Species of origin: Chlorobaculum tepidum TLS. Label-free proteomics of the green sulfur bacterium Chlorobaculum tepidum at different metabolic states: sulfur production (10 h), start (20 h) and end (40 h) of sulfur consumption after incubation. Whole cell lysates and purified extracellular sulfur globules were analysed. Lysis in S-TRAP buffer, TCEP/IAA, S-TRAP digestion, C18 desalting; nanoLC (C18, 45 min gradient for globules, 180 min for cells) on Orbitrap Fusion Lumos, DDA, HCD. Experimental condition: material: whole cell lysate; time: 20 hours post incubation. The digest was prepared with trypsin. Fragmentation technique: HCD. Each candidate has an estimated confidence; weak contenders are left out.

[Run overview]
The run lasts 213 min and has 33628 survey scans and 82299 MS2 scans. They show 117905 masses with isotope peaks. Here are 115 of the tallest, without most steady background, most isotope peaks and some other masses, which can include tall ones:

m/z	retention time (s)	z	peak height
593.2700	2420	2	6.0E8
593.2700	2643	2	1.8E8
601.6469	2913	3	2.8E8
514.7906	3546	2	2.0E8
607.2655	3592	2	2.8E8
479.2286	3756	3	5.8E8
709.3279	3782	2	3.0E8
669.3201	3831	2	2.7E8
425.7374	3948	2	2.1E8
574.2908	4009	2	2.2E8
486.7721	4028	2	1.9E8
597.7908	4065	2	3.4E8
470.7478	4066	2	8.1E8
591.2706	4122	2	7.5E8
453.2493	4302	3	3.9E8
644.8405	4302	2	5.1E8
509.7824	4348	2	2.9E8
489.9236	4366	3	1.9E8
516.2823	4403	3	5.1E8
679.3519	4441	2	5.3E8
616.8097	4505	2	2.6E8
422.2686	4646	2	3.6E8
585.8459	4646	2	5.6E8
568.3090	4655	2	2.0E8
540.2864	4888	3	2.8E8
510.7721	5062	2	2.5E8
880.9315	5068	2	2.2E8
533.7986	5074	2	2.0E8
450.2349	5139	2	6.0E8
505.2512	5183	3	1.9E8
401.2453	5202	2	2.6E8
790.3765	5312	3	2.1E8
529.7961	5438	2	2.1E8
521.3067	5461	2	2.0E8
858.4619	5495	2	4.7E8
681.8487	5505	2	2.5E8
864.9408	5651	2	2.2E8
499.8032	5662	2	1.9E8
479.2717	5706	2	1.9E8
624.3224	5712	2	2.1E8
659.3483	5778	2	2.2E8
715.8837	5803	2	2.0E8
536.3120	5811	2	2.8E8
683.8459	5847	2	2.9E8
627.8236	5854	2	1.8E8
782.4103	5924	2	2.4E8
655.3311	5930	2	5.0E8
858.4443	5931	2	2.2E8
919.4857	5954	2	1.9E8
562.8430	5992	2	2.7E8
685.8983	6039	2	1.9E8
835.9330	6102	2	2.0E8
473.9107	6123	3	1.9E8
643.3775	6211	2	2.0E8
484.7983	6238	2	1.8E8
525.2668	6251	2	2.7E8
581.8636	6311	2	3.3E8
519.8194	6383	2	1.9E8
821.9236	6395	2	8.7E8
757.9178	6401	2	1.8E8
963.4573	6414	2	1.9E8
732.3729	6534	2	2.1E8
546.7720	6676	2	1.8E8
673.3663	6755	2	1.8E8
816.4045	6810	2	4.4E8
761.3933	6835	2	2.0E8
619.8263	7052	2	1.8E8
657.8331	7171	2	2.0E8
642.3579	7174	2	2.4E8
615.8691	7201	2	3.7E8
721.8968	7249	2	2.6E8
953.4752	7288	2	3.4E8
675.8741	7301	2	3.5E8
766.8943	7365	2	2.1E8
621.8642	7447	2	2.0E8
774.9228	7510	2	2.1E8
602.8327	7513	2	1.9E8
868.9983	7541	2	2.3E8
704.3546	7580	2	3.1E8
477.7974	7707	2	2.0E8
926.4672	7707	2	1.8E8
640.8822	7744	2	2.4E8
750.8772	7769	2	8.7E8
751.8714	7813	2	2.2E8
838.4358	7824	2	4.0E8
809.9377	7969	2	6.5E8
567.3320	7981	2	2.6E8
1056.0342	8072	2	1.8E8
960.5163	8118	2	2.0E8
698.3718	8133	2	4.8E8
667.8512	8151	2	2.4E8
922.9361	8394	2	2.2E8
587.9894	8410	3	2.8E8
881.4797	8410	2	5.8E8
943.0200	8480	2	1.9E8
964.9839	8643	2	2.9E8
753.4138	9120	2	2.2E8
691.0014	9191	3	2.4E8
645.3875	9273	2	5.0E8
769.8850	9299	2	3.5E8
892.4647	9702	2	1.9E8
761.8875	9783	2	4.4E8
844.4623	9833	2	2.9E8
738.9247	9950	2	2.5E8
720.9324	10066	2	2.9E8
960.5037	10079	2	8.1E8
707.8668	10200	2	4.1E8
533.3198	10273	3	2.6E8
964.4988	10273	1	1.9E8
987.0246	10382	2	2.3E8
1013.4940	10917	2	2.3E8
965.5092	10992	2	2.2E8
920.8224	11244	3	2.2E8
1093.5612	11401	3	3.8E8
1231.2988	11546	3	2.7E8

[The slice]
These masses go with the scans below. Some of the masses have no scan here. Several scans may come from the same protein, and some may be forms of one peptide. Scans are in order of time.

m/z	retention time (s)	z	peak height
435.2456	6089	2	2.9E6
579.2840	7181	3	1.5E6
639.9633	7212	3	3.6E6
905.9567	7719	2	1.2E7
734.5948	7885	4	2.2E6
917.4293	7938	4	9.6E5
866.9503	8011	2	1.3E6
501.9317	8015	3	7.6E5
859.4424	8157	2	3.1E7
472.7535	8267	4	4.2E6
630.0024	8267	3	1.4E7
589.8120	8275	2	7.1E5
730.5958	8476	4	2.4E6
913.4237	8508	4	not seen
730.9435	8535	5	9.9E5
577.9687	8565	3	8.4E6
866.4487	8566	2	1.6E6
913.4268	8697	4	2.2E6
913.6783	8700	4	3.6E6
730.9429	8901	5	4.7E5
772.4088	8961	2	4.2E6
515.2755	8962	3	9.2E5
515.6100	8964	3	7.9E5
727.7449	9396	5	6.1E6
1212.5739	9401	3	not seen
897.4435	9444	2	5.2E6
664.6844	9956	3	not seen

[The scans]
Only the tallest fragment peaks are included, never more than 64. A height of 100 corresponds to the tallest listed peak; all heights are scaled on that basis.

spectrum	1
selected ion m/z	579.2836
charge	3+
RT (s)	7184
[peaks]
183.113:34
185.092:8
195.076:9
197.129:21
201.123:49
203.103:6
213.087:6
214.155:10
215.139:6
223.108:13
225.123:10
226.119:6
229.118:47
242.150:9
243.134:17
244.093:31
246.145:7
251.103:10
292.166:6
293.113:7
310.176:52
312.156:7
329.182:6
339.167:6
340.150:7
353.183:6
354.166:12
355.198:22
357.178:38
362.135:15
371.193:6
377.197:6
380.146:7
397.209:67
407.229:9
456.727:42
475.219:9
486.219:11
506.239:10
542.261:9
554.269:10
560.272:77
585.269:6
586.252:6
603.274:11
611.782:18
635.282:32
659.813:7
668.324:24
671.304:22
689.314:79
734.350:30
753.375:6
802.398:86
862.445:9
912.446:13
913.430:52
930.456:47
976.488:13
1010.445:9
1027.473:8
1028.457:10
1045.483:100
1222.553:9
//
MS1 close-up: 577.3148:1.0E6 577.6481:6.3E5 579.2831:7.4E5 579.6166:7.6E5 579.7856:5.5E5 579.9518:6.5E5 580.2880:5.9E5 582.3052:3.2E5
Candidates, best first:
1. ETGIIDMNKVEEMAR, 0.90
Ion assignments: y5 (635.28), y6 (734.35), y11++ (668.32), y10++ (611.78), y8 (976.49), y10-NH3++ (603.27), y4 (506.24), y9++ (554.27), y7 (862.45), y10 (1222.55), y11-NH3++ (659.81), y3 (377.20), b2-H2O (213.09), a2 (203.10), y13++ (753.38)

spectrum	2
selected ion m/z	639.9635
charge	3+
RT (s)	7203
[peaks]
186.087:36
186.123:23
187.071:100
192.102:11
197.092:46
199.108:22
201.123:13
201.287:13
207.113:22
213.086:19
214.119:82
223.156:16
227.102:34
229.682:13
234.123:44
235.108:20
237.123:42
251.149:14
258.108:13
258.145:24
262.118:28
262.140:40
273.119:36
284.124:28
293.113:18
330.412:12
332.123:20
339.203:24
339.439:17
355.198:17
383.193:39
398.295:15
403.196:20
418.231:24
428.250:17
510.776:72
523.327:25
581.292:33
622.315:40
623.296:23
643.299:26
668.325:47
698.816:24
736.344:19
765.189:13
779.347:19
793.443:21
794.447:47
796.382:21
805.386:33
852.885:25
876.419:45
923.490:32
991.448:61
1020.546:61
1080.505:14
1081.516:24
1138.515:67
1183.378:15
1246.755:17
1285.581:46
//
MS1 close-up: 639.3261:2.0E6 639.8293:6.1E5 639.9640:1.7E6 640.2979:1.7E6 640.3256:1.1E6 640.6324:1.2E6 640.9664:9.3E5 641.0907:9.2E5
Candidates, best first:
1. VNFSGQFFDAHSYGVDK, 0.99
Ion assignments: b2 (214.12), y10 (1138.52), y9 (991.45), y6 (668.33), b2-NH3 (197.09), y11 (1285.58), y8 (876.42), y2 (262.14), SGQ internal (273.12), y7 (805.39), y5 (581.29), y11++ (643.30), y15++ (852.89), y12-NH3++ (698.82), y4 (418.23), a2 (186.12), y7++ (403.20), b14++ (779.35)

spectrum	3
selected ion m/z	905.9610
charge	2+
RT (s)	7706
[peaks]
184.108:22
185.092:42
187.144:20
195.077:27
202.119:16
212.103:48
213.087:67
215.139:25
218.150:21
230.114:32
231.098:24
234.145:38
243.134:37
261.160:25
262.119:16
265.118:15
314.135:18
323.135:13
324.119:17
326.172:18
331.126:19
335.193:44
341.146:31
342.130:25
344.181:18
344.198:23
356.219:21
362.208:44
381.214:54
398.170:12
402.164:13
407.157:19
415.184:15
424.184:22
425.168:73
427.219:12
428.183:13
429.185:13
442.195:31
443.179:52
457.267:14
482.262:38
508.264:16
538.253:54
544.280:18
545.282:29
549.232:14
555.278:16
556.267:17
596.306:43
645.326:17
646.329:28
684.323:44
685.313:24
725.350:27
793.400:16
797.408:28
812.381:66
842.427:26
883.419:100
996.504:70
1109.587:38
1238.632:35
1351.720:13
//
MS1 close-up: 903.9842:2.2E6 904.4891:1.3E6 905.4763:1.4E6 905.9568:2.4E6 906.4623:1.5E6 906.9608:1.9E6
Candidates, best first:
1. QTETLELIASENFTSK, 0.99
Ion assignments: y8 (883.42), y9 (996.50), b2-NH3 (213.09), y7 (812.38), b4-NH3 (443.18), b2-H2O (212.10), y3 (335.19), b6-H2O (684.32), y5 (596.31), y10 (1109.59), y4 (482.26), y2 (234.15), LE internal (243.13), y11 (1238.63), b2 (230.11), b4-H2O (442.20), b3-H2O (341.15), b7-H2O (797.41), y6 (725.35), b3-NH3 (342.13), TL internal (215.14), TE internal (231.10), b6-NH3 (685.31), LEL internal (356.22), TL-CO internal (187.14), SEN internal (331.13), ETL internal (344.18), ETL-H2O internal (326.17), b5-NH3 (556.27), b5-H2O (555.28), NF internal (262.12), a2 (202.12), TLEL internal (457.27), ASEN internal (402.16), y12 (1351.72)

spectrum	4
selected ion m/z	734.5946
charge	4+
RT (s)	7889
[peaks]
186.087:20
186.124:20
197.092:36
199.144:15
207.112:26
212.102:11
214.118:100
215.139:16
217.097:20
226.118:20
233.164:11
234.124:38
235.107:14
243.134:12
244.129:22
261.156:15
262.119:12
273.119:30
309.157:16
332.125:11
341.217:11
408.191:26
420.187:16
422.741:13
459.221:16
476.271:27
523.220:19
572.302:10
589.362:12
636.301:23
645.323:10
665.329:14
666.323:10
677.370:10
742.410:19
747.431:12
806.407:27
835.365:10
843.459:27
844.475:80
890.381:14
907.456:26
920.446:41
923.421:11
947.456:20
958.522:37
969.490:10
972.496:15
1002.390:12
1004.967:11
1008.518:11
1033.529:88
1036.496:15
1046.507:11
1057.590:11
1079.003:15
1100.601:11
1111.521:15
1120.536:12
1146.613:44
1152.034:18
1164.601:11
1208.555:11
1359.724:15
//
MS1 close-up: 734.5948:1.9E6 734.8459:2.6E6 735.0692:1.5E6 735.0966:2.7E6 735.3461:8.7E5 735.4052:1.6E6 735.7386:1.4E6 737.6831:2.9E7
Candidates, best first:
1. VNFSGQFFDAHSYGVDKETGIIDM[Oxidation]NK, 0.90
Ion assignments: b2 (214.12), b2-NH3 (197.09), SGQ internal (273.12), y8-CH4SO (843.46), y7 (806.41), y3 (408.19), y8 (907.46), y5 (636.30), y2-NH3 (244.13), a2 (186.12), y17++ (947.46), y4 (523.22), y7-CH4SO (742.41), y20++ (1152.03), y4-CH4SO (459.22), FSGQ internal (420.19), y2 (261.16), y9-CH4SO (972.50), y9 (1036.50), y18++ (1004.97), y10-CH4SO (1100.60), y10 (1164.60), y5-CH4SO (572.30)
Looks chimeric with: IEGEVHPSAILVNPSAITVEK (3+), giving b2 (243.13), y4 (476.27), b6 (665.33), y8 (844.48), b9 (920.45), y9 (958.52), b10 (1033.53), y10 (1057.59), b11 (1146.61), b13 (1359.72)

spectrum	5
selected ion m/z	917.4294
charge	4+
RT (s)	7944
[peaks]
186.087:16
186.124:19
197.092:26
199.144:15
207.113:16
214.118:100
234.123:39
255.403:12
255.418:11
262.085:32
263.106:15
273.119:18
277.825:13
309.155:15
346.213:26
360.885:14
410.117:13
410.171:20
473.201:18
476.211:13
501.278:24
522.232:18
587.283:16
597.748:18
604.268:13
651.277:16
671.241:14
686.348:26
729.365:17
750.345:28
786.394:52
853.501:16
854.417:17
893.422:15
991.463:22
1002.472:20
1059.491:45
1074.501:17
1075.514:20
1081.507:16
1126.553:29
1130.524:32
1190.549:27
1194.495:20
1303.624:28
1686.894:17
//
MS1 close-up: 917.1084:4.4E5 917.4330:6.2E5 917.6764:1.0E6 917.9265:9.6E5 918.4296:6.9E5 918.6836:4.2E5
Candidates, best first:
1. VNFSGQFFDAHSYGVDKETGIIDM[Oxidation]NKVEEM[Oxidation]AR, 0.60
2. none of these, 0.40
Ion assignments: b2 (214.12), y6 (750.35), y11-CH4SO (1303.62), y10-CH4SO (1190.55), y6-CH4SO (686.35), b2-NH3 (197.09), FFD internal (410.17), y19-NH3++ (1075.51), a2 (186.12), y4 (522.23), SGQ internal (273.12), y5-CH4SO (587.28), y5 (651.28)
Looks chimeric with: NM[Oxidation]ITGAAQM[Oxidation]DGAILVVAGTDGPMPQTR (3+), giving b2 (262.09), y4 (501.28), y7 (786.39), y9 (1002.47), y10 (1059.49), y11 (1130.52)

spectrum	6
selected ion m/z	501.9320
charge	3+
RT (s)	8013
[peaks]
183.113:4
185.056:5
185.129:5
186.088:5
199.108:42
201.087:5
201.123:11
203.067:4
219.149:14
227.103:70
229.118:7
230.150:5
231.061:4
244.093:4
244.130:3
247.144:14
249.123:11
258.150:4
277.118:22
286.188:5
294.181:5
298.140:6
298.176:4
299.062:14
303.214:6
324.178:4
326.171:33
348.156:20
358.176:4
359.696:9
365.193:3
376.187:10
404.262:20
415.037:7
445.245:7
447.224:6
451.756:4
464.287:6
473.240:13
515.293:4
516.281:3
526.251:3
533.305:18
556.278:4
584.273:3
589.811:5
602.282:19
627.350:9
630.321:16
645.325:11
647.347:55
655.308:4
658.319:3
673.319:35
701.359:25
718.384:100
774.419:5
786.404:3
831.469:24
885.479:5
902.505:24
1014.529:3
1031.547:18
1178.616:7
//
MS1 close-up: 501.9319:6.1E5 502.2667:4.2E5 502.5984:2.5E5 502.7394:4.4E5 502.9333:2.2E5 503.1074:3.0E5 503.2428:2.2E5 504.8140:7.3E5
Candidates, best first:
1. PEVFEAIANETKR, 0.99
Ion assignments: y6 (718.38), b2 (227.10), y5 (647.35), a2 (199.11), b6 (673.32), b3 (326.17), y6-NH3 (701.36), y8 (902.51), y7 (831.47), FE internal (277.12), FEA internal (348.16), y3 (404.26), b5 (602.28), y9 (1031.55), y4 (533.31), y5-NH3 (630.32), VF-CO internal (219.15), VF internal (247.14), b4 (473.24), FE-CO internal (249.12), a6 (645.33), EV-CO internal (201.12), EVF internal (376.19), y6++ (359.70), a4 (445.25), EV internal (229.12), y10 (1178.62), y2 (303.21), VFEA internal (447.22), EA internal (201.09), y8-NH3 (885.48), y2-NH3 (286.19), TK internal (230.15), AI internal (185.13), y10++ (589.81), AN internal (186.09), y4-H2O (515.29), a3 (298.18), NE internal (244.09), y5++ (324.18), EVF-H2O internal (358.18), y4-H2O++ (258.15), b6-H2O (655.31), y8++ (451.76), b5-H2O (584.27), b7 (786.40), y9++ (516.28), y9-NH3 (1014.53)

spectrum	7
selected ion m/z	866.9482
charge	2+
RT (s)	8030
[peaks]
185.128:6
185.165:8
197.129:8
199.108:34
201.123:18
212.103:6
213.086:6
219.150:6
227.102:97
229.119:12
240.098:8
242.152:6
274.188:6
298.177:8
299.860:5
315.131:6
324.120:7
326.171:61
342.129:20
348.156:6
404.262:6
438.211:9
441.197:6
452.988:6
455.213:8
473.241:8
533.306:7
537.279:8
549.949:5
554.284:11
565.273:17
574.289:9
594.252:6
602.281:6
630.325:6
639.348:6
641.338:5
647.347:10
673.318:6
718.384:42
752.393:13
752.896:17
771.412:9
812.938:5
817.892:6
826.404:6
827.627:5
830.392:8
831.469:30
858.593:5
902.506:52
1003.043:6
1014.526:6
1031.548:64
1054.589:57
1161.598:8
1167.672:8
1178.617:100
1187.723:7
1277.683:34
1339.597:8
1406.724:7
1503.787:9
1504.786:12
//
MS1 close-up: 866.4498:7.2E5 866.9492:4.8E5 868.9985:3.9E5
Candidates, best first:
1. LDPEVFEAIANETKR as its M+1 isotope, 0.99
Ion assignments: y10 (1178.62), PE internal (227.10), y9 (1031.55), b3 (326.17), y8 (902.51), y6 (718.38), PE-CO internal (199.11), y11 (1277.68), y7 (831.47), DPE internal (342.13), a2 (201.12), y13++ iso1 (752.90), y13++ (752.39), y13 iso1 (1504.79), b2 (229.12), b5 (554.28), y5 (647.35), y13 (1503.79), y10-NH3 (1161.60), b4 (455.21), b7 (830.39), PEVF internal (473.24), a3 (298.18), DPE-H2O internal (324.12), y4 (533.31), y12 (1406.72), DPEV internal (441.20), y3 (404.26), FEA internal (348.16), DP internal (213.09), PEVFE internal (602.28), y5-NH3 (630.33), ANE internal (315.13), AI internal (185.13), y11++ (639.35), PEVFEA internal (673.32)

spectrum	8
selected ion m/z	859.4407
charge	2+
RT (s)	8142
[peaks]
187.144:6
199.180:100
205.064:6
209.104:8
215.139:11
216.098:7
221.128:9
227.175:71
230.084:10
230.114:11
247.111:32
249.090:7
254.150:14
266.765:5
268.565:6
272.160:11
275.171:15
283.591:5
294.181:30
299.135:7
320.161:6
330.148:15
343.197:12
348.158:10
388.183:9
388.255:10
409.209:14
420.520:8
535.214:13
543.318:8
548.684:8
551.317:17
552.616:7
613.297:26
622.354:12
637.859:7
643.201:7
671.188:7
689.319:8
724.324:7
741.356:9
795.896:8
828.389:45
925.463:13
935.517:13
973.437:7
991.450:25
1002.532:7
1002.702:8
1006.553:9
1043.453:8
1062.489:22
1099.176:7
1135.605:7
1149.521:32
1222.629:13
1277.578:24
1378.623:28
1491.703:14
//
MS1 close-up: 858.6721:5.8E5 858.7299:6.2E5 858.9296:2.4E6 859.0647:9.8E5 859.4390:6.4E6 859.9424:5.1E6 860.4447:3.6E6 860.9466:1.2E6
Candidates, best first:
1. LIITGASAYSQGFDFK, 0.99
Ion assignments: a2 (199.18), b2 (227.18), y7 (828.39), y10 (1149.52), y2 (294.18), y13 (1378.62), y5 (613.30), y8 (991.45), y12 (1277.58), y9 (1062.49), y3 (409.21), y14 (1491.70), ITG-H2O internal (254.15), ITGA internal (343.20), ITG internal (272.16), TGA internal (230.11), IT internal (215.14), y6 (741.36), y6-NH3 (724.32), SQ internal (216.10), y8-H2O (973.44), IT-CO internal (187.14)
Looks chimeric with: VM[Oxidation]TFSEAAELAYLGAK (2+), giving b2 (247.11), y3 (275.17), b3 (348.16), y4 (388.26), y5 (551.32), y6 (622.35), y9 (935.52), y10 (1006.55), y11 (1135.61), y12 (1222.63)

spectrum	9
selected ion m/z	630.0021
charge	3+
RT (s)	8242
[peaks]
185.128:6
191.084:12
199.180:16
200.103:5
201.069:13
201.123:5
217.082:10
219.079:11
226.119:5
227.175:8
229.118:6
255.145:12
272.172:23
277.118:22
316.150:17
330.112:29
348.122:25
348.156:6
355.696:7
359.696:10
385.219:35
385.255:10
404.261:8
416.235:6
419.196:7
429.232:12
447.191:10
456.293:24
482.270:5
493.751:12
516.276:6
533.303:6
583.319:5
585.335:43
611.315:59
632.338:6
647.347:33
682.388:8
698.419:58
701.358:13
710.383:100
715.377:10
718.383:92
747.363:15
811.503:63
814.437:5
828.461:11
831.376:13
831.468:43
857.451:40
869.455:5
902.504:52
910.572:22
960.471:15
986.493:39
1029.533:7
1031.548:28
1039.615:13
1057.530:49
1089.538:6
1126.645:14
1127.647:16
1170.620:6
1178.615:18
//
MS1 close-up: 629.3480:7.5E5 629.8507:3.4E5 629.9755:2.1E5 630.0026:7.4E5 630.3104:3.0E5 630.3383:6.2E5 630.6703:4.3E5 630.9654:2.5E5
Against scan 6, the neutral mass is about 384.21 Da heavier. Shared peaks include scan 6's y5, y6, y6++, y7, y8, y9, y9++ and y10. Shifted by that mass: that scan's b2 to 611.32 (b5 here), b3 to 710.38 (b6 here), b4 to 857.45 (b7 here), b5 to 986.49 (b8 here), b6 to 1057.53 (b9 here).
Candidates, best first:
1. RLDPEVFEAIANETKR, 0.99
Ion assignments: b6 (710.38), y6 (718.38), b5 (611.32), y8 (902.50), b9 (1057.53), y7 (831.47), b7 (857.45), b8 (986.49), b3 (385.22), y5 (647.35), y9 (1031.55), FE internal (277.12), y10 (1178.62), y6-NH3 (701.36), b7++ (429.23), b8++ (493.75), y6++ (359.70), a6 (682.39), y3 (404.26), b6++ (355.70), a9 (1029.53), y4 (533.30), FEA internal (348.16), AI internal (185.13), LD internal (229.12), y7++ (416.24), y9++ (516.28), b10 (1170.62), LD-CO internal (201.12), y7-NH3 (814.44), b4 (482.27), a5 (583.32)

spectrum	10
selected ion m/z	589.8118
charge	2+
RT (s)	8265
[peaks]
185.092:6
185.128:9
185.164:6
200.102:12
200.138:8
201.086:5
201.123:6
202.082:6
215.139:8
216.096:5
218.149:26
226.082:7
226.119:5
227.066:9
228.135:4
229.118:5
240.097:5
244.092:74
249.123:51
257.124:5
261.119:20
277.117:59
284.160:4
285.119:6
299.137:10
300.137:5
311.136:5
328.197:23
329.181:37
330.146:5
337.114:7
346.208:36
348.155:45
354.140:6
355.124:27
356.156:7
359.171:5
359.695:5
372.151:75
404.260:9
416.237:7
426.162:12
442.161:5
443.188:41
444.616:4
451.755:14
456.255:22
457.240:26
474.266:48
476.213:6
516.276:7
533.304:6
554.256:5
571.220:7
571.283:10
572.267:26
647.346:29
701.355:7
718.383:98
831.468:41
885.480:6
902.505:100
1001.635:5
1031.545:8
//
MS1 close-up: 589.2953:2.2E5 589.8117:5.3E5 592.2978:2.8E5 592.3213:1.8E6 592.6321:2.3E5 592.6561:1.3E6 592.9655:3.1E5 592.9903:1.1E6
Compared with scan 6, this peptide measures about 325.17 Da lighter. Shared peaks include scan 6's y5, y6, y6++, y7, y8, y8++, y9 and y9++. Shifted by that mass: scan 6's b5 to 277.12 (b2 here), b6 to 348.16 (b3 here).
Candidates, best first:
1. FEAIANETKR, 0.99
Ion assignments: y8 (902.51), y6 (718.38), NE internal (244.09), b2 (277.12), a2 (249.12), b3 (348.16), y7 (831.47), y5 (647.35), y8++ (451.76), y3 (404.26), AI internal (185.13), y9 (1031.55), y6-NH3 (701.36), y7++ (416.24), y9++ (516.28), NE-H2O internal (226.08), y4 (533.30), y8-NH3 (885.48), NE-CO internal (216.10), y6++ (359.70), EA internal (201.09), b3-H2O (330.15)

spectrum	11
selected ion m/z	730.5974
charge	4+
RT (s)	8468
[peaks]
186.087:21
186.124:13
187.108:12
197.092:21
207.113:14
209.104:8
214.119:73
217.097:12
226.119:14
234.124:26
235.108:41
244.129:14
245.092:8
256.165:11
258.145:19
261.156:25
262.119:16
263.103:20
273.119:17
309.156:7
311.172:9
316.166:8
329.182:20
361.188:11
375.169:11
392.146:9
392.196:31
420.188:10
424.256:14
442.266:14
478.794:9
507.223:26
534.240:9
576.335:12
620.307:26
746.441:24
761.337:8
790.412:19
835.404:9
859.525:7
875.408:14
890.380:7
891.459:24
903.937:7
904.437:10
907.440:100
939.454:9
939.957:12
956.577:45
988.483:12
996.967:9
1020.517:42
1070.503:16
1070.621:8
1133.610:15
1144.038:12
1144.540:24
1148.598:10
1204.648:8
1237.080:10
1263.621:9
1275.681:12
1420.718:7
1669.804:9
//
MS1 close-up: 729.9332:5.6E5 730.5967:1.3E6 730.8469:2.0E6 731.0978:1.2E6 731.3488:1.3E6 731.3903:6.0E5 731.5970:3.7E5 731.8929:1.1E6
Against scan 4, the neutral mass is about 15.99 Da lighter. Recurring here: that scan's b2 and y2. Shifted by that mass: that scan's y3 to 392.20, y4 to 507.22, y5 to 620.31, y7 to 790.41, y8 to 891.46.
Candidates, best first:
1. VNFSGQFFDAHSYGVDKETGIIDMNK, 0.99
Ion assignments: b2 (214.12), y3 (392.20), y5 (620.31), y4 (507.22), y2 (261.16), y8 (891.46), y20++ iso1 (1144.54), b2-NH3 (197.09), y7 (790.41), SGQ internal (273.12), y19++ (1070.50), y2-NH3 (244.13), a2 (186.12), y20++ (1144.04), y17++ iso1 (939.96), b3 (361.19), y3-NH3 (375.17), FSGQ internal (420.19), y16++ iso1 (904.44), y10 (1148.60), y18++ (996.97), y15 (1669.80), y11 (1263.62), y15++ (835.40), y17++ (939.45), y16++ (903.94)

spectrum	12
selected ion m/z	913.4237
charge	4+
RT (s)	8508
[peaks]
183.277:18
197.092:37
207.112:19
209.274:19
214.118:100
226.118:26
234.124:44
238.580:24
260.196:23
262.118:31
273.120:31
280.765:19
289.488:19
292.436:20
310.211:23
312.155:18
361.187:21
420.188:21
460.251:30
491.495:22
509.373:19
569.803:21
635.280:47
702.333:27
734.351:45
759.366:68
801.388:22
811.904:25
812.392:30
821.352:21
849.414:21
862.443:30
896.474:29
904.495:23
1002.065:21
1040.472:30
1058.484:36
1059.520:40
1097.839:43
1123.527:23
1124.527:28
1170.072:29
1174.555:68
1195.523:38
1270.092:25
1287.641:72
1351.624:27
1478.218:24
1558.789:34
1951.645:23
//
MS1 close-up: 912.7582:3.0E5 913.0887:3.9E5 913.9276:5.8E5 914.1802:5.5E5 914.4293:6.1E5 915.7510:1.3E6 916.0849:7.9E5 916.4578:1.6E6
Compared with scan 4, this peptide measures about 715.32 Da heavier. The peaks in common include scan 4's b2. Shifted by that mass: scan 4's y3 to 1123.53 (y9 here), y5 to 1351.62 (y11 here).
Candidates, best first:
1. VNFSGQFFDAHSYGVDKETGIIDM[Oxidation]NKVEEMAR, 0.90
Ion assignments: b2 (214.12), y11-CH4SO (1287.64), y10-CH4SO (1174.56), y5 (635.28), y6 (734.35), y9-CH4SO (1059.52), b2-NH3 (197.09), y14-CH4SO (1558.79), SGQ internal (273.12), y7 (862.44), y9 iso1 (1124.53), y11 (1351.62), y14++ (811.90), y9 (1123.53), FSGQ internal (420.19), b3 (361.19)

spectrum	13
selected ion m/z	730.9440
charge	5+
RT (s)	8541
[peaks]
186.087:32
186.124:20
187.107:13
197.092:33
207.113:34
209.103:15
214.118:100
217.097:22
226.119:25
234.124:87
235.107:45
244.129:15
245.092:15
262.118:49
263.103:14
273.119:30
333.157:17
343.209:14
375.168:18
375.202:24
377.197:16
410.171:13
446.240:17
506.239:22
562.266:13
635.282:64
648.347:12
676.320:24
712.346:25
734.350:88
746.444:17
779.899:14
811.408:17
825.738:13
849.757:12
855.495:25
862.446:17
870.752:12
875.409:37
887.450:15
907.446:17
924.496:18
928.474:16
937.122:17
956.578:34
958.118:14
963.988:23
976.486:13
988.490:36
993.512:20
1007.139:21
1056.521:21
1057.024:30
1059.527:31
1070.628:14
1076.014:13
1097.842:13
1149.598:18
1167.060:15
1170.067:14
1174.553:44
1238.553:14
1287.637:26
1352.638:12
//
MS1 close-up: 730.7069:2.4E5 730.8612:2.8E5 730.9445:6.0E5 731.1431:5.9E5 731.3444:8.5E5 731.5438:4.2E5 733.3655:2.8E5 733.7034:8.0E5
The same neutral mass as scan 12, at another charge. The peaks in common include scan 12's b2, y5, y6 and y7.
Candidates, best first:
1. VNFSGQFFDAHSYGVDKETGIIDM[Oxidation]NKVEEMAR, 0.90
Ion assignments: b2 (214.12), y6 (734.35), y5 (635.28), y10-CH4SO (1174.55), b2-NH3 (197.09), y9-CH4SO (1059.53), SGQ internal (273.12), y11-CH4SO (1287.64), y11++ (676.32), y4 (506.24), a2 (186.12), y7 (862.45), GQF internal (333.16), y3 (377.20), y10 (1238.55), y9++ (562.27), FFD internal (410.17), y19++ (1076.01), y8 (976.49)

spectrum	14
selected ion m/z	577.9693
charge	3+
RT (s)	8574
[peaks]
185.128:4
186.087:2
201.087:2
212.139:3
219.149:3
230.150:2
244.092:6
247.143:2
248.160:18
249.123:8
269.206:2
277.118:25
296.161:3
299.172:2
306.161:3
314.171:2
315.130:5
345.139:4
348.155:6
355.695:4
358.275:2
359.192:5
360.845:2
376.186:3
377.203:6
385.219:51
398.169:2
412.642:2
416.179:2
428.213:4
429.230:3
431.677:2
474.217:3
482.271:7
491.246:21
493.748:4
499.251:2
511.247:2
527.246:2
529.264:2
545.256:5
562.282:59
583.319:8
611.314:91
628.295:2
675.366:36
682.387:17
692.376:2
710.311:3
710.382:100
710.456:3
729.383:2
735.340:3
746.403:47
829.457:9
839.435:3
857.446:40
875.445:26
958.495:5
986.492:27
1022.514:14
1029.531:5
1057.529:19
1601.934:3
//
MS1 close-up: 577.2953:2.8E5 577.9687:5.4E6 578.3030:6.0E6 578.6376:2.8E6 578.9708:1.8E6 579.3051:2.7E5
Compared with scan 9, this peptide measures about 156.10 Da lighter. The peaks in common include scan 9's b5, b6, b6++, b7, b7++, b8, b8++ and b9. Moved by the same mass: scan 9's y3 to 248.16 (y2 here), y4 to 377.20 (y3 here), y5 to 491.25 (y4 here), y6 to 562.28 (y5 here), y7 to 675.37 (y6 here).
Candidates, best first:
1. RLDPEVFEAIANETK, 0.99
Ion assignments: b6 (710.38), b5 (611.31), y5 (562.28), b3 (385.22), y7 (746.40), b7 (857.45), y6 (675.37), b8 (986.49), y8 (875.45), FE internal (277.12), y4 (491.25), b9 (1057.53), y2 (248.16), a6 (682.39), y9 (1022.51), a7 (829.46), FE-CO internal (249.12), a5 (583.32), b4 (482.27), y3 (377.20), NE internal (244.09), FEA internal (348.16), y3-H2O (359.19), ANE internal (315.13), y5-NH3 (545.26), a8 (958.50), a9 (1029.53), AI internal (185.13), IANE internal (428.21), b8++ (493.75), b6++ (355.70), NET internal (345.14), b7++ (429.23), VF-CO internal (219.15), y4-NH3 (474.22), b7-H2O (839.44), EAI-H2O internal (296.16), EVF internal (376.19), b5++ (306.16), b9++ (529.26), y2-H2O (230.15), ANET internal (416.18), EA internal (201.09), b6-H2O (692.38), AN internal (186.09), VF internal (247.14), y7-NH3 (729.38), IAN internal (299.17), EAI internal (314.17)

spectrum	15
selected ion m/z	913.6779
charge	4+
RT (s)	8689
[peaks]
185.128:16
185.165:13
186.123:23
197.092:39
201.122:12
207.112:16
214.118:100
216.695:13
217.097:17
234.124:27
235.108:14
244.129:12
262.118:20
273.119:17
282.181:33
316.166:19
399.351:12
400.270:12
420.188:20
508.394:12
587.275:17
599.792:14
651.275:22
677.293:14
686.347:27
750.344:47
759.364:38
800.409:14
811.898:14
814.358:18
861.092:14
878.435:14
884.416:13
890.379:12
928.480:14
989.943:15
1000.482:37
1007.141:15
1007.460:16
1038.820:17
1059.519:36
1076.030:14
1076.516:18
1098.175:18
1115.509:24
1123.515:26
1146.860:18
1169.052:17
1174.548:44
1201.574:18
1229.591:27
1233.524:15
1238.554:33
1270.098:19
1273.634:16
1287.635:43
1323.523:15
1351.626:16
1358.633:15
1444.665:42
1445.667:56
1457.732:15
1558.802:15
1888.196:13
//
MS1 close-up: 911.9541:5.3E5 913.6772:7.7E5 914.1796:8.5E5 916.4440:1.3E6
Candidates, best first:
1. VNFSGQFFDAHSYGVDKETGIIDMNKVEEM[Oxidation]AR as its M+1 isotope, 0.90
Ion assignments: b2 (214.12), y6 (750.34), y10-CH4SO (1174.55), y11-CH4SO (1287.64), b2-NH3 (197.09), y9-CH4SO (1059.52), y10 (1238.55), y6-CH4SO (686.35), y9 (1123.52), a2 (186.12), y5 (651.28), FSGQ internal (420.19), SGQ internal (273.12), y5-CH4SO (587.28), y11 (1351.63), y13-CH4SO (1457.73), b11-NH3 (1233.52), y8-CH4SO (928.48), y7 (878.44), y19++ (1076.03), y14++ (811.90)

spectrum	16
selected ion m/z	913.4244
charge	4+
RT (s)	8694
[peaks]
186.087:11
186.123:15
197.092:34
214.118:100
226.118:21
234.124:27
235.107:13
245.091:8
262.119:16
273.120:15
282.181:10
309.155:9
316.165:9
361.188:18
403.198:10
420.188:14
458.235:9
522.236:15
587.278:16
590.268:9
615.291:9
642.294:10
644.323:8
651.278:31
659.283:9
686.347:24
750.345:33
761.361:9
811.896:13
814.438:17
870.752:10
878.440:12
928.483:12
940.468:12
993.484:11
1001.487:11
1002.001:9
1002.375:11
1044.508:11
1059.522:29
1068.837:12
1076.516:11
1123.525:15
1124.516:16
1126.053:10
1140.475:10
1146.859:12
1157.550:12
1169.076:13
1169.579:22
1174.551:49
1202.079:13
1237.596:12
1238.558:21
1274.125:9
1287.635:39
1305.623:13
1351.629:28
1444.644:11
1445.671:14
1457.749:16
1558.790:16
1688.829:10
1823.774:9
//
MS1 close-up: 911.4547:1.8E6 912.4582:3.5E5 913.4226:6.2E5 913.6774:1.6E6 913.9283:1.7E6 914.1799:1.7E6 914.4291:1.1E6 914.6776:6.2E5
The same precursor as scan 12, but 3 min later. A modification may sit on another residue here, which would move the fragments between the two sites. Recurring here: that scan's b2, b3, y9, y11 and y14++.
Candidates, best first:
1. VNFSGQFFDAHSYGVDKETGIIDMNKVEEM[Oxidation]AR, 0.90
Ion assignments: b2 (214.12), y10-CH4SO (1174.55), y11-CH4SO (1287.64), b2-NH3 (197.09), y6 (750.35), y5 (651.28), y9-CH4SO (1059.52), y11 (1351.63), y6-CH4SO (686.35), y10 (1238.56), b3 (361.19), y7-CH4SO (814.44), y14-CH4SO (1558.79), y5-CH4SO (587.28), y13-CH4SO (1457.75), a2 (186.12), SGQ internal (273.12), y9 (1123.53), y4 (522.24), FSGQ internal (420.19), y14++ (811.90), y16++ (940.47), y8-CH4SO (928.48), y20++ (1157.55), y7 (878.44), b6-H2O (615.29), y4-CH4SO (458.24)

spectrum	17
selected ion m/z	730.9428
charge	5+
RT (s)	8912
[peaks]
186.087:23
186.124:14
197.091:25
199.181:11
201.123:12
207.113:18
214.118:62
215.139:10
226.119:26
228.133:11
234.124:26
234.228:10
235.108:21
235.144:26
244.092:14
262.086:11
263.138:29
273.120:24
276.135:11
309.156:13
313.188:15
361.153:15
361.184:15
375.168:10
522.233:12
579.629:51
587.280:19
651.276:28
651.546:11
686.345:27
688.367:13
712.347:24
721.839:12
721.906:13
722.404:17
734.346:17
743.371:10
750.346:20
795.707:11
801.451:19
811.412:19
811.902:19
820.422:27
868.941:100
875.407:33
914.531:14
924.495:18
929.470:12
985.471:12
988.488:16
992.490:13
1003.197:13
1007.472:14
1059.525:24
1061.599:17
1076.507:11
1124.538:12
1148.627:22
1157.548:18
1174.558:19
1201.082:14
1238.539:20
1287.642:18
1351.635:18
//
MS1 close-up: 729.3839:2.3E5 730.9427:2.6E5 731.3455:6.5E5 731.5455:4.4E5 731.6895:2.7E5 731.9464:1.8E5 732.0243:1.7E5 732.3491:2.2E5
Same neutral mass as scan 16, at another charge, but 4 min later. The peaks in common include that scan's b3, y4, y5, y6, y10, y11, y14++ and y20++.
Candidates, best first:
1. VNFSGQFFDAHSYGVDKETGIIDMNKVEEM[Oxidation]AR, 0.90
Ion assignments: b2 (214.12), y5 (651.28), y6-CH4SO (686.35), b2-NH3 (197.09), SGQ internal (273.12), y9-CH4SO (1059.53), y10 (1238.54), y6 (750.35), y5-CH4SO (587.28), y10-CH4SO (1174.56), y14++ (811.90), y11-CH4SO (1287.64), y11 (1351.64), y20++ (1157.55), b3 (361.18), y21++ (1201.08), a2 (186.12), y8 (992.49), y4 (522.23)

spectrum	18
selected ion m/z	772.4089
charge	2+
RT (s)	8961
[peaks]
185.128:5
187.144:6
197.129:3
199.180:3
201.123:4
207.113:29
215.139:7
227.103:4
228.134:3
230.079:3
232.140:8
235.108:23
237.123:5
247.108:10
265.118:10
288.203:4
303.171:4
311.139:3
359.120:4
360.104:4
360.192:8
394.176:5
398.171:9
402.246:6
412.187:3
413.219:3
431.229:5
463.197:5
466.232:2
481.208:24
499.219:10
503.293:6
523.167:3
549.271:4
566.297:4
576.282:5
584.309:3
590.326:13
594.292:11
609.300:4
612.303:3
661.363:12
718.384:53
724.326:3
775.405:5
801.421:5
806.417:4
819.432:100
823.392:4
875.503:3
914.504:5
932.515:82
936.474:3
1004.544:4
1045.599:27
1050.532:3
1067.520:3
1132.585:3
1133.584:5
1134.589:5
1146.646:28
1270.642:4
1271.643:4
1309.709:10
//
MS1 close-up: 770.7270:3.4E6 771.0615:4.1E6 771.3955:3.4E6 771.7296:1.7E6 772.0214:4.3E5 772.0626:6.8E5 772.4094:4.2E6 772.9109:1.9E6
Candidates, best first:
1. SFYTLITGASTGIGR, 0.99
Ion assignments: y9 (819.43), y10 (932.52), y8 (718.38), a2 (207.11), y12 (1146.65), y11 (1045.60), b4-H2O (481.21), b2 (235.11), y6 (590.33), y7 (661.36), b5-H2O (594.29), b4 (499.22), YT-H2O internal (247.11), y13 (1309.71), YT internal (265.12), b3 (398.17), y2 (232.14), TL internal (215.14), y5 (503.29), TL-CO internal (187.14), y4 (402.25), FYT-H2O internal (394.18), YT-CO internal (237.12), y10-H2O (914.50), y9-H2O (801.42), b5 (612.30), TL-H2O internal (197.13), a5 (584.31), FYT internal (412.19), GIG internal (228.13), FY internal (311.14), b9-H2O (936.47)

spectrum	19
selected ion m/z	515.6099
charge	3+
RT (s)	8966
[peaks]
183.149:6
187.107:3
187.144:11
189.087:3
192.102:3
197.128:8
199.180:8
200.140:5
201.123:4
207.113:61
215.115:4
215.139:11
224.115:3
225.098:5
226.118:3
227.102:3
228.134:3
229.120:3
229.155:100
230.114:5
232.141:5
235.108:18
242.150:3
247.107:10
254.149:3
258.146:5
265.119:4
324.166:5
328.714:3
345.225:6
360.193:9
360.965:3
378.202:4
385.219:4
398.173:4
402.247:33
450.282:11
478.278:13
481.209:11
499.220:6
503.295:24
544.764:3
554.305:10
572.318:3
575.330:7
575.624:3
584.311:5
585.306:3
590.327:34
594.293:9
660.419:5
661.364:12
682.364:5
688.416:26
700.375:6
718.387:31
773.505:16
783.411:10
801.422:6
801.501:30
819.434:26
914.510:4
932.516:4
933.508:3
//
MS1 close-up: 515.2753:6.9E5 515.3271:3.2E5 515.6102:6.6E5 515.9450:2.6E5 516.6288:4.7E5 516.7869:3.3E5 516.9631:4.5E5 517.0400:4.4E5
Candidates, best first:
1. SFYTLITGASTGIGR as its M+1 isotope, 0.99
Ion assignments: a2 (207.11), y6 (590.33), y4 (402.25), y8 (718.39), y9 (819.43), y5 (503.30), b2 (235.11), y7 (661.36), TL-CO internal (187.14), b4-H2O (481.21), TL internal (215.14), YT-H2O internal (247.11), b5-H2O (594.29), YTL-H2O internal (360.19), TL-H2O internal (197.13), y8-H2O (700.38), y9-H2O (801.42), b4 (499.22), y3 (345.23), TGA internal (230.11), y2 (232.14), YT internal (265.12), b3 (398.17), y4-NH3 (385.22), y10-H2O (914.51), y10 (932.52), y2-NH3 (215.12), YTL internal (378.20), ST internal (189.09), y6-H2O (572.32), GIG internal (228.13)

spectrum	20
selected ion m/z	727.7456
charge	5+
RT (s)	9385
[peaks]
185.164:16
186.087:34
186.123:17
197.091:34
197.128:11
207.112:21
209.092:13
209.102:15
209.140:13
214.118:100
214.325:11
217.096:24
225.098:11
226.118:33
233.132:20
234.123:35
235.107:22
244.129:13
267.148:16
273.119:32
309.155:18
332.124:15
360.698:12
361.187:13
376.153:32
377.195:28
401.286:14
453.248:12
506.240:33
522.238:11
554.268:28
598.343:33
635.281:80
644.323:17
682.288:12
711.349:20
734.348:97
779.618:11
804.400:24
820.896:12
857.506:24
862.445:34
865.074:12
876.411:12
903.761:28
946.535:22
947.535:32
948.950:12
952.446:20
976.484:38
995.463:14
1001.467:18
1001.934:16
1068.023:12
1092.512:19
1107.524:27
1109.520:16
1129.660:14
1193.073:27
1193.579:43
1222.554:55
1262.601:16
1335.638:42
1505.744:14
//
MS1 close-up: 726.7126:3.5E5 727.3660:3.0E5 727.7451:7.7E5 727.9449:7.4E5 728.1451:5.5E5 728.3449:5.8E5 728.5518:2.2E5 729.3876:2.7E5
Against scan 12, this peptide measures about 15.97 Da lighter. The peaks in common include scan 12's b2, b3, y5, y6 and y7. Shifted by that mass: that scan's y11 to 1335.64.
Candidates, best first:
1. VNFSGQFFDAHSYGVDKETGIIDMNKVEEMAR, 0.99
Ion assignments: b2 (214.12), y6 (734.35), y5 (635.28), y10 (1222.55), y21++ iso1 (1193.58), y11 (1335.64), y8 (976.48), GQ internal (186.09), y7 (862.45), b2-NH3 (197.09), y4 (506.24), SGQ internal (273.12), y9++ (554.27), y3 (377.20), y9 (1107.52), y21++ (1193.07), FS-H2O internal (217.10), FS internal (235.11), FS-CO internal (207.11), y25+++ (952.45), y26+++ (1001.47), a2 (186.12), EMA internal (332.12), AH internal (209.10), y13 (1505.74), b3 (361.19), DK internal (244.13), y23+++ (865.07), y19++ (1068.02), HS internal (225.10)

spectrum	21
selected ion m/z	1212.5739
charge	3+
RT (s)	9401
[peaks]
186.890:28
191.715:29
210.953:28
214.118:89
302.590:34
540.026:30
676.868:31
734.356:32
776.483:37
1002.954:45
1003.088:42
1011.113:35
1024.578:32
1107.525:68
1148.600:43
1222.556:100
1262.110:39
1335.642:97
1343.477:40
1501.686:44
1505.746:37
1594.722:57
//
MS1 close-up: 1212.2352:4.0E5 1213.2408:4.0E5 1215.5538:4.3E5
Candidates, best first:
1. VNFSGQFFDAHSYGVDKETGIIDMNKVEEMAR as its M+1 isotope, 0.60
2. none of these, 0.40
Ion assignments: y10 (1222.56), y11 (1335.64), b2 (214.12), y9 (1107.53), y26++ (1501.69), y13 (1505.75), y6 (734.36)

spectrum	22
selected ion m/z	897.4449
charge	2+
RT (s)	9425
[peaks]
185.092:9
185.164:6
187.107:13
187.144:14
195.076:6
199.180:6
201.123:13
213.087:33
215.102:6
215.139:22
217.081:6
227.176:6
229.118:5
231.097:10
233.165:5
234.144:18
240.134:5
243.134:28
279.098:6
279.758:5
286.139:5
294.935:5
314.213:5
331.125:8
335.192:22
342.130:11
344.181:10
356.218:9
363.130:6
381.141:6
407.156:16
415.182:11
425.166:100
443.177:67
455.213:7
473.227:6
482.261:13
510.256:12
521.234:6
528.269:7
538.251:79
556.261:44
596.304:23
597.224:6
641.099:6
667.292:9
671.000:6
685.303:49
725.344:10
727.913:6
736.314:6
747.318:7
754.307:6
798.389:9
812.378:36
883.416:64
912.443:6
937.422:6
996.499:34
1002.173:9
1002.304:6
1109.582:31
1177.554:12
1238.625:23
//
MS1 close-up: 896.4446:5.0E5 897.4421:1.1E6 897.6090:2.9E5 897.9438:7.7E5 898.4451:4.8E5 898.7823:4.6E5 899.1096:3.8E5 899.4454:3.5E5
Against scan 3, the neutral mass is about 17.03 Da lighter. The peaks in common include that scan's y4, y5, y6, y7, y8, y9, y10 and y11. Shifted by that mass: scan 3's b2 to 213.09.
Candidates, best first:
1. [Gln->pyro-Glu]-QTETLELIASENFTSK, 0.99
Ion assignments: b4-H2O (425.17), b5-H2O (538.25), b4 (443.18), y8 (883.42), b6 (685.30), b5 (556.26), y7 (812.38), y9 (996.50), b2 (213.09), y10 (1109.58), LE internal (243.13), y11 (1238.63), y5 (596.30), TL internal (215.14), y3 (335.19), y2 (234.14), TL-CO internal (187.14), y4 (482.26), a4 (415.18), b3 (342.13), y6 (725.34), ETL internal (344.18), TE internal (231.10), a2 (185.09), b6-H2O (667.29), b7 (798.39), LEL internal (356.22), SEN internal (331.13), a5 (528.27), SE internal (217.08), ETLE internal (473.23), LI-CO internal (199.18), LI internal (227.18), b2-H2O (195.08)

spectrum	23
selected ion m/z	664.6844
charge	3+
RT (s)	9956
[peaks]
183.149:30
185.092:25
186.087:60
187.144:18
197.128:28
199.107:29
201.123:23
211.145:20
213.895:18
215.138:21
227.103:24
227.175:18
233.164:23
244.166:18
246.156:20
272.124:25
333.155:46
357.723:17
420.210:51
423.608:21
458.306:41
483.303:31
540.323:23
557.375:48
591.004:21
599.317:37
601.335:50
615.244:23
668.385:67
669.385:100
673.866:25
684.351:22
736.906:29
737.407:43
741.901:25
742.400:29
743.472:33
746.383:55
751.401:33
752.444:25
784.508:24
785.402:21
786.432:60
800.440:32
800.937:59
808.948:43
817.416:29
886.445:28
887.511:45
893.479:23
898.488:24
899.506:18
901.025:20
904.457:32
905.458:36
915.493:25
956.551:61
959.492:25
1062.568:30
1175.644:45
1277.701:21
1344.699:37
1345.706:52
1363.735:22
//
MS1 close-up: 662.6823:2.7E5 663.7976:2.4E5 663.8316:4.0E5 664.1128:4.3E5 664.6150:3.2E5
Candidates, best first:
1. RLAEEFASMGDNLVLVAR as its M+1 isotope, 0.99
Ion assignments: y9 (956.55), b6 (746.38), y5 (557.38), y4 (458.31), b5 (599.32), b8 iso1 (905.46), b8 (904.46), b7 (817.42), b8-H2O (886.45), y7 (784.51), y2 (246.16)

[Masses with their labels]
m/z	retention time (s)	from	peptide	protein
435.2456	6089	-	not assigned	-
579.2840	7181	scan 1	ETGIIDMNKVEEMAR	glyA
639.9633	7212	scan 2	VNFSGQFFDAHSYGVDK	glyA
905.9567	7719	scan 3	QTETLELIASENFTSK	glyA
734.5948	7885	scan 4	VNFSGQFFDAHSYGVDKETGIIDM[Oxidation]NK	glyA
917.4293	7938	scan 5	VNFSGQFFDAHSYGVDKETGIIDM[Oxidation]NKVEEM[Oxidation]AR (uncertain)	glyA, if the peptide is right
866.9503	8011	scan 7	LDPEVFEAIANETKR as its M+1 isotope	glyA
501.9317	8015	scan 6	PEVFEAIANETKR	glyA
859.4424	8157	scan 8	LIITGASAYSQGFDFK	glyA
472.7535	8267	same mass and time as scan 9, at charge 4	RLDPEVFEAIANETKR	glyA
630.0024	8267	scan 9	RLDPEVFEAIANETKR	glyA
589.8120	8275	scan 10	FEAIANETKR	glyA
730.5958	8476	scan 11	VNFSGQFFDAHSYGVDKETGIIDMNK	glyA
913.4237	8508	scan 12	VNFSGQFFDAHSYGVDKETGIIDM[Oxidation]NKVEEMAR	glyA
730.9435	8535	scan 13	VNFSGQFFDAHSYGVDKETGIIDM[Oxidation]NKVEEMAR	glyA
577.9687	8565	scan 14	RLDPEVFEAIANETK	glyA
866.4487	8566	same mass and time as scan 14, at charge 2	RLDPEVFEAIANETK	glyA
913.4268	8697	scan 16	VNFSGQFFDAHSYGVDKETGIIDMNKVEEM[Oxidation]AR	glyA
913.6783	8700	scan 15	VNFSGQFFDAHSYGVDKETGIIDMNKVEEM[Oxidation]AR as its M+1 isotope	glyA
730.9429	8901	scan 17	VNFSGQFFDAHSYGVDKETGIIDMNKVEEM[Oxidation]AR	glyA
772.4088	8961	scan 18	SFYTLITGASTGIGR	Oxidoreductase, short-chain dehydrogenase/reductase family (Q8KG22)
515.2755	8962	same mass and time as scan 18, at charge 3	SFYTLITGASTGIGR	Oxidoreductase, short-chain dehydrogenase/reductase family (Q8KG22)
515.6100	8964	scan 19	SFYTLITGASTGIGR as its M+1 isotope	Oxidoreductase, short-chain dehydrogenase/reductase family (Q8KG22)
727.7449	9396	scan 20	VNFSGQFFDAHSYGVDKETGIIDMNKVEEMAR	glyA
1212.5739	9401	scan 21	VNFSGQFFDAHSYGVDKETGIIDMNKVEEMAR as its M+1 isotope (uncertain)	glyA, if the peptide is right
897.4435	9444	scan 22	[Gln->pyro-Glu]-QTETLELIASENFTSK	glyA
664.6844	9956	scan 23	RLAEEFASMGDNLVLVAR as its M+1 isotope	Oxidoreductase, short-chain dehydrogenase/reductase family (Q8KG22)

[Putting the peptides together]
- Scans 1, 2, 3, 4, 6, 7, 8, 9, 10, 11, 12, 13, 14, 15, 16, 17, 20 and 22: 11 peptides of Serine hydroxymethyltransferase (glyA, Q8KC36). These scans cover residues 8-39, 131-162 and 168-183 of its 440 residues. Scans 5 and 21 may belong here too.
- Scans 18, 19 and 23: 2 peptides of Oxidoreductase, short-chain dehydrogenase/reductase family (CT0148, Q8KG22). These scans cover residues 2-34 of its 265 residues.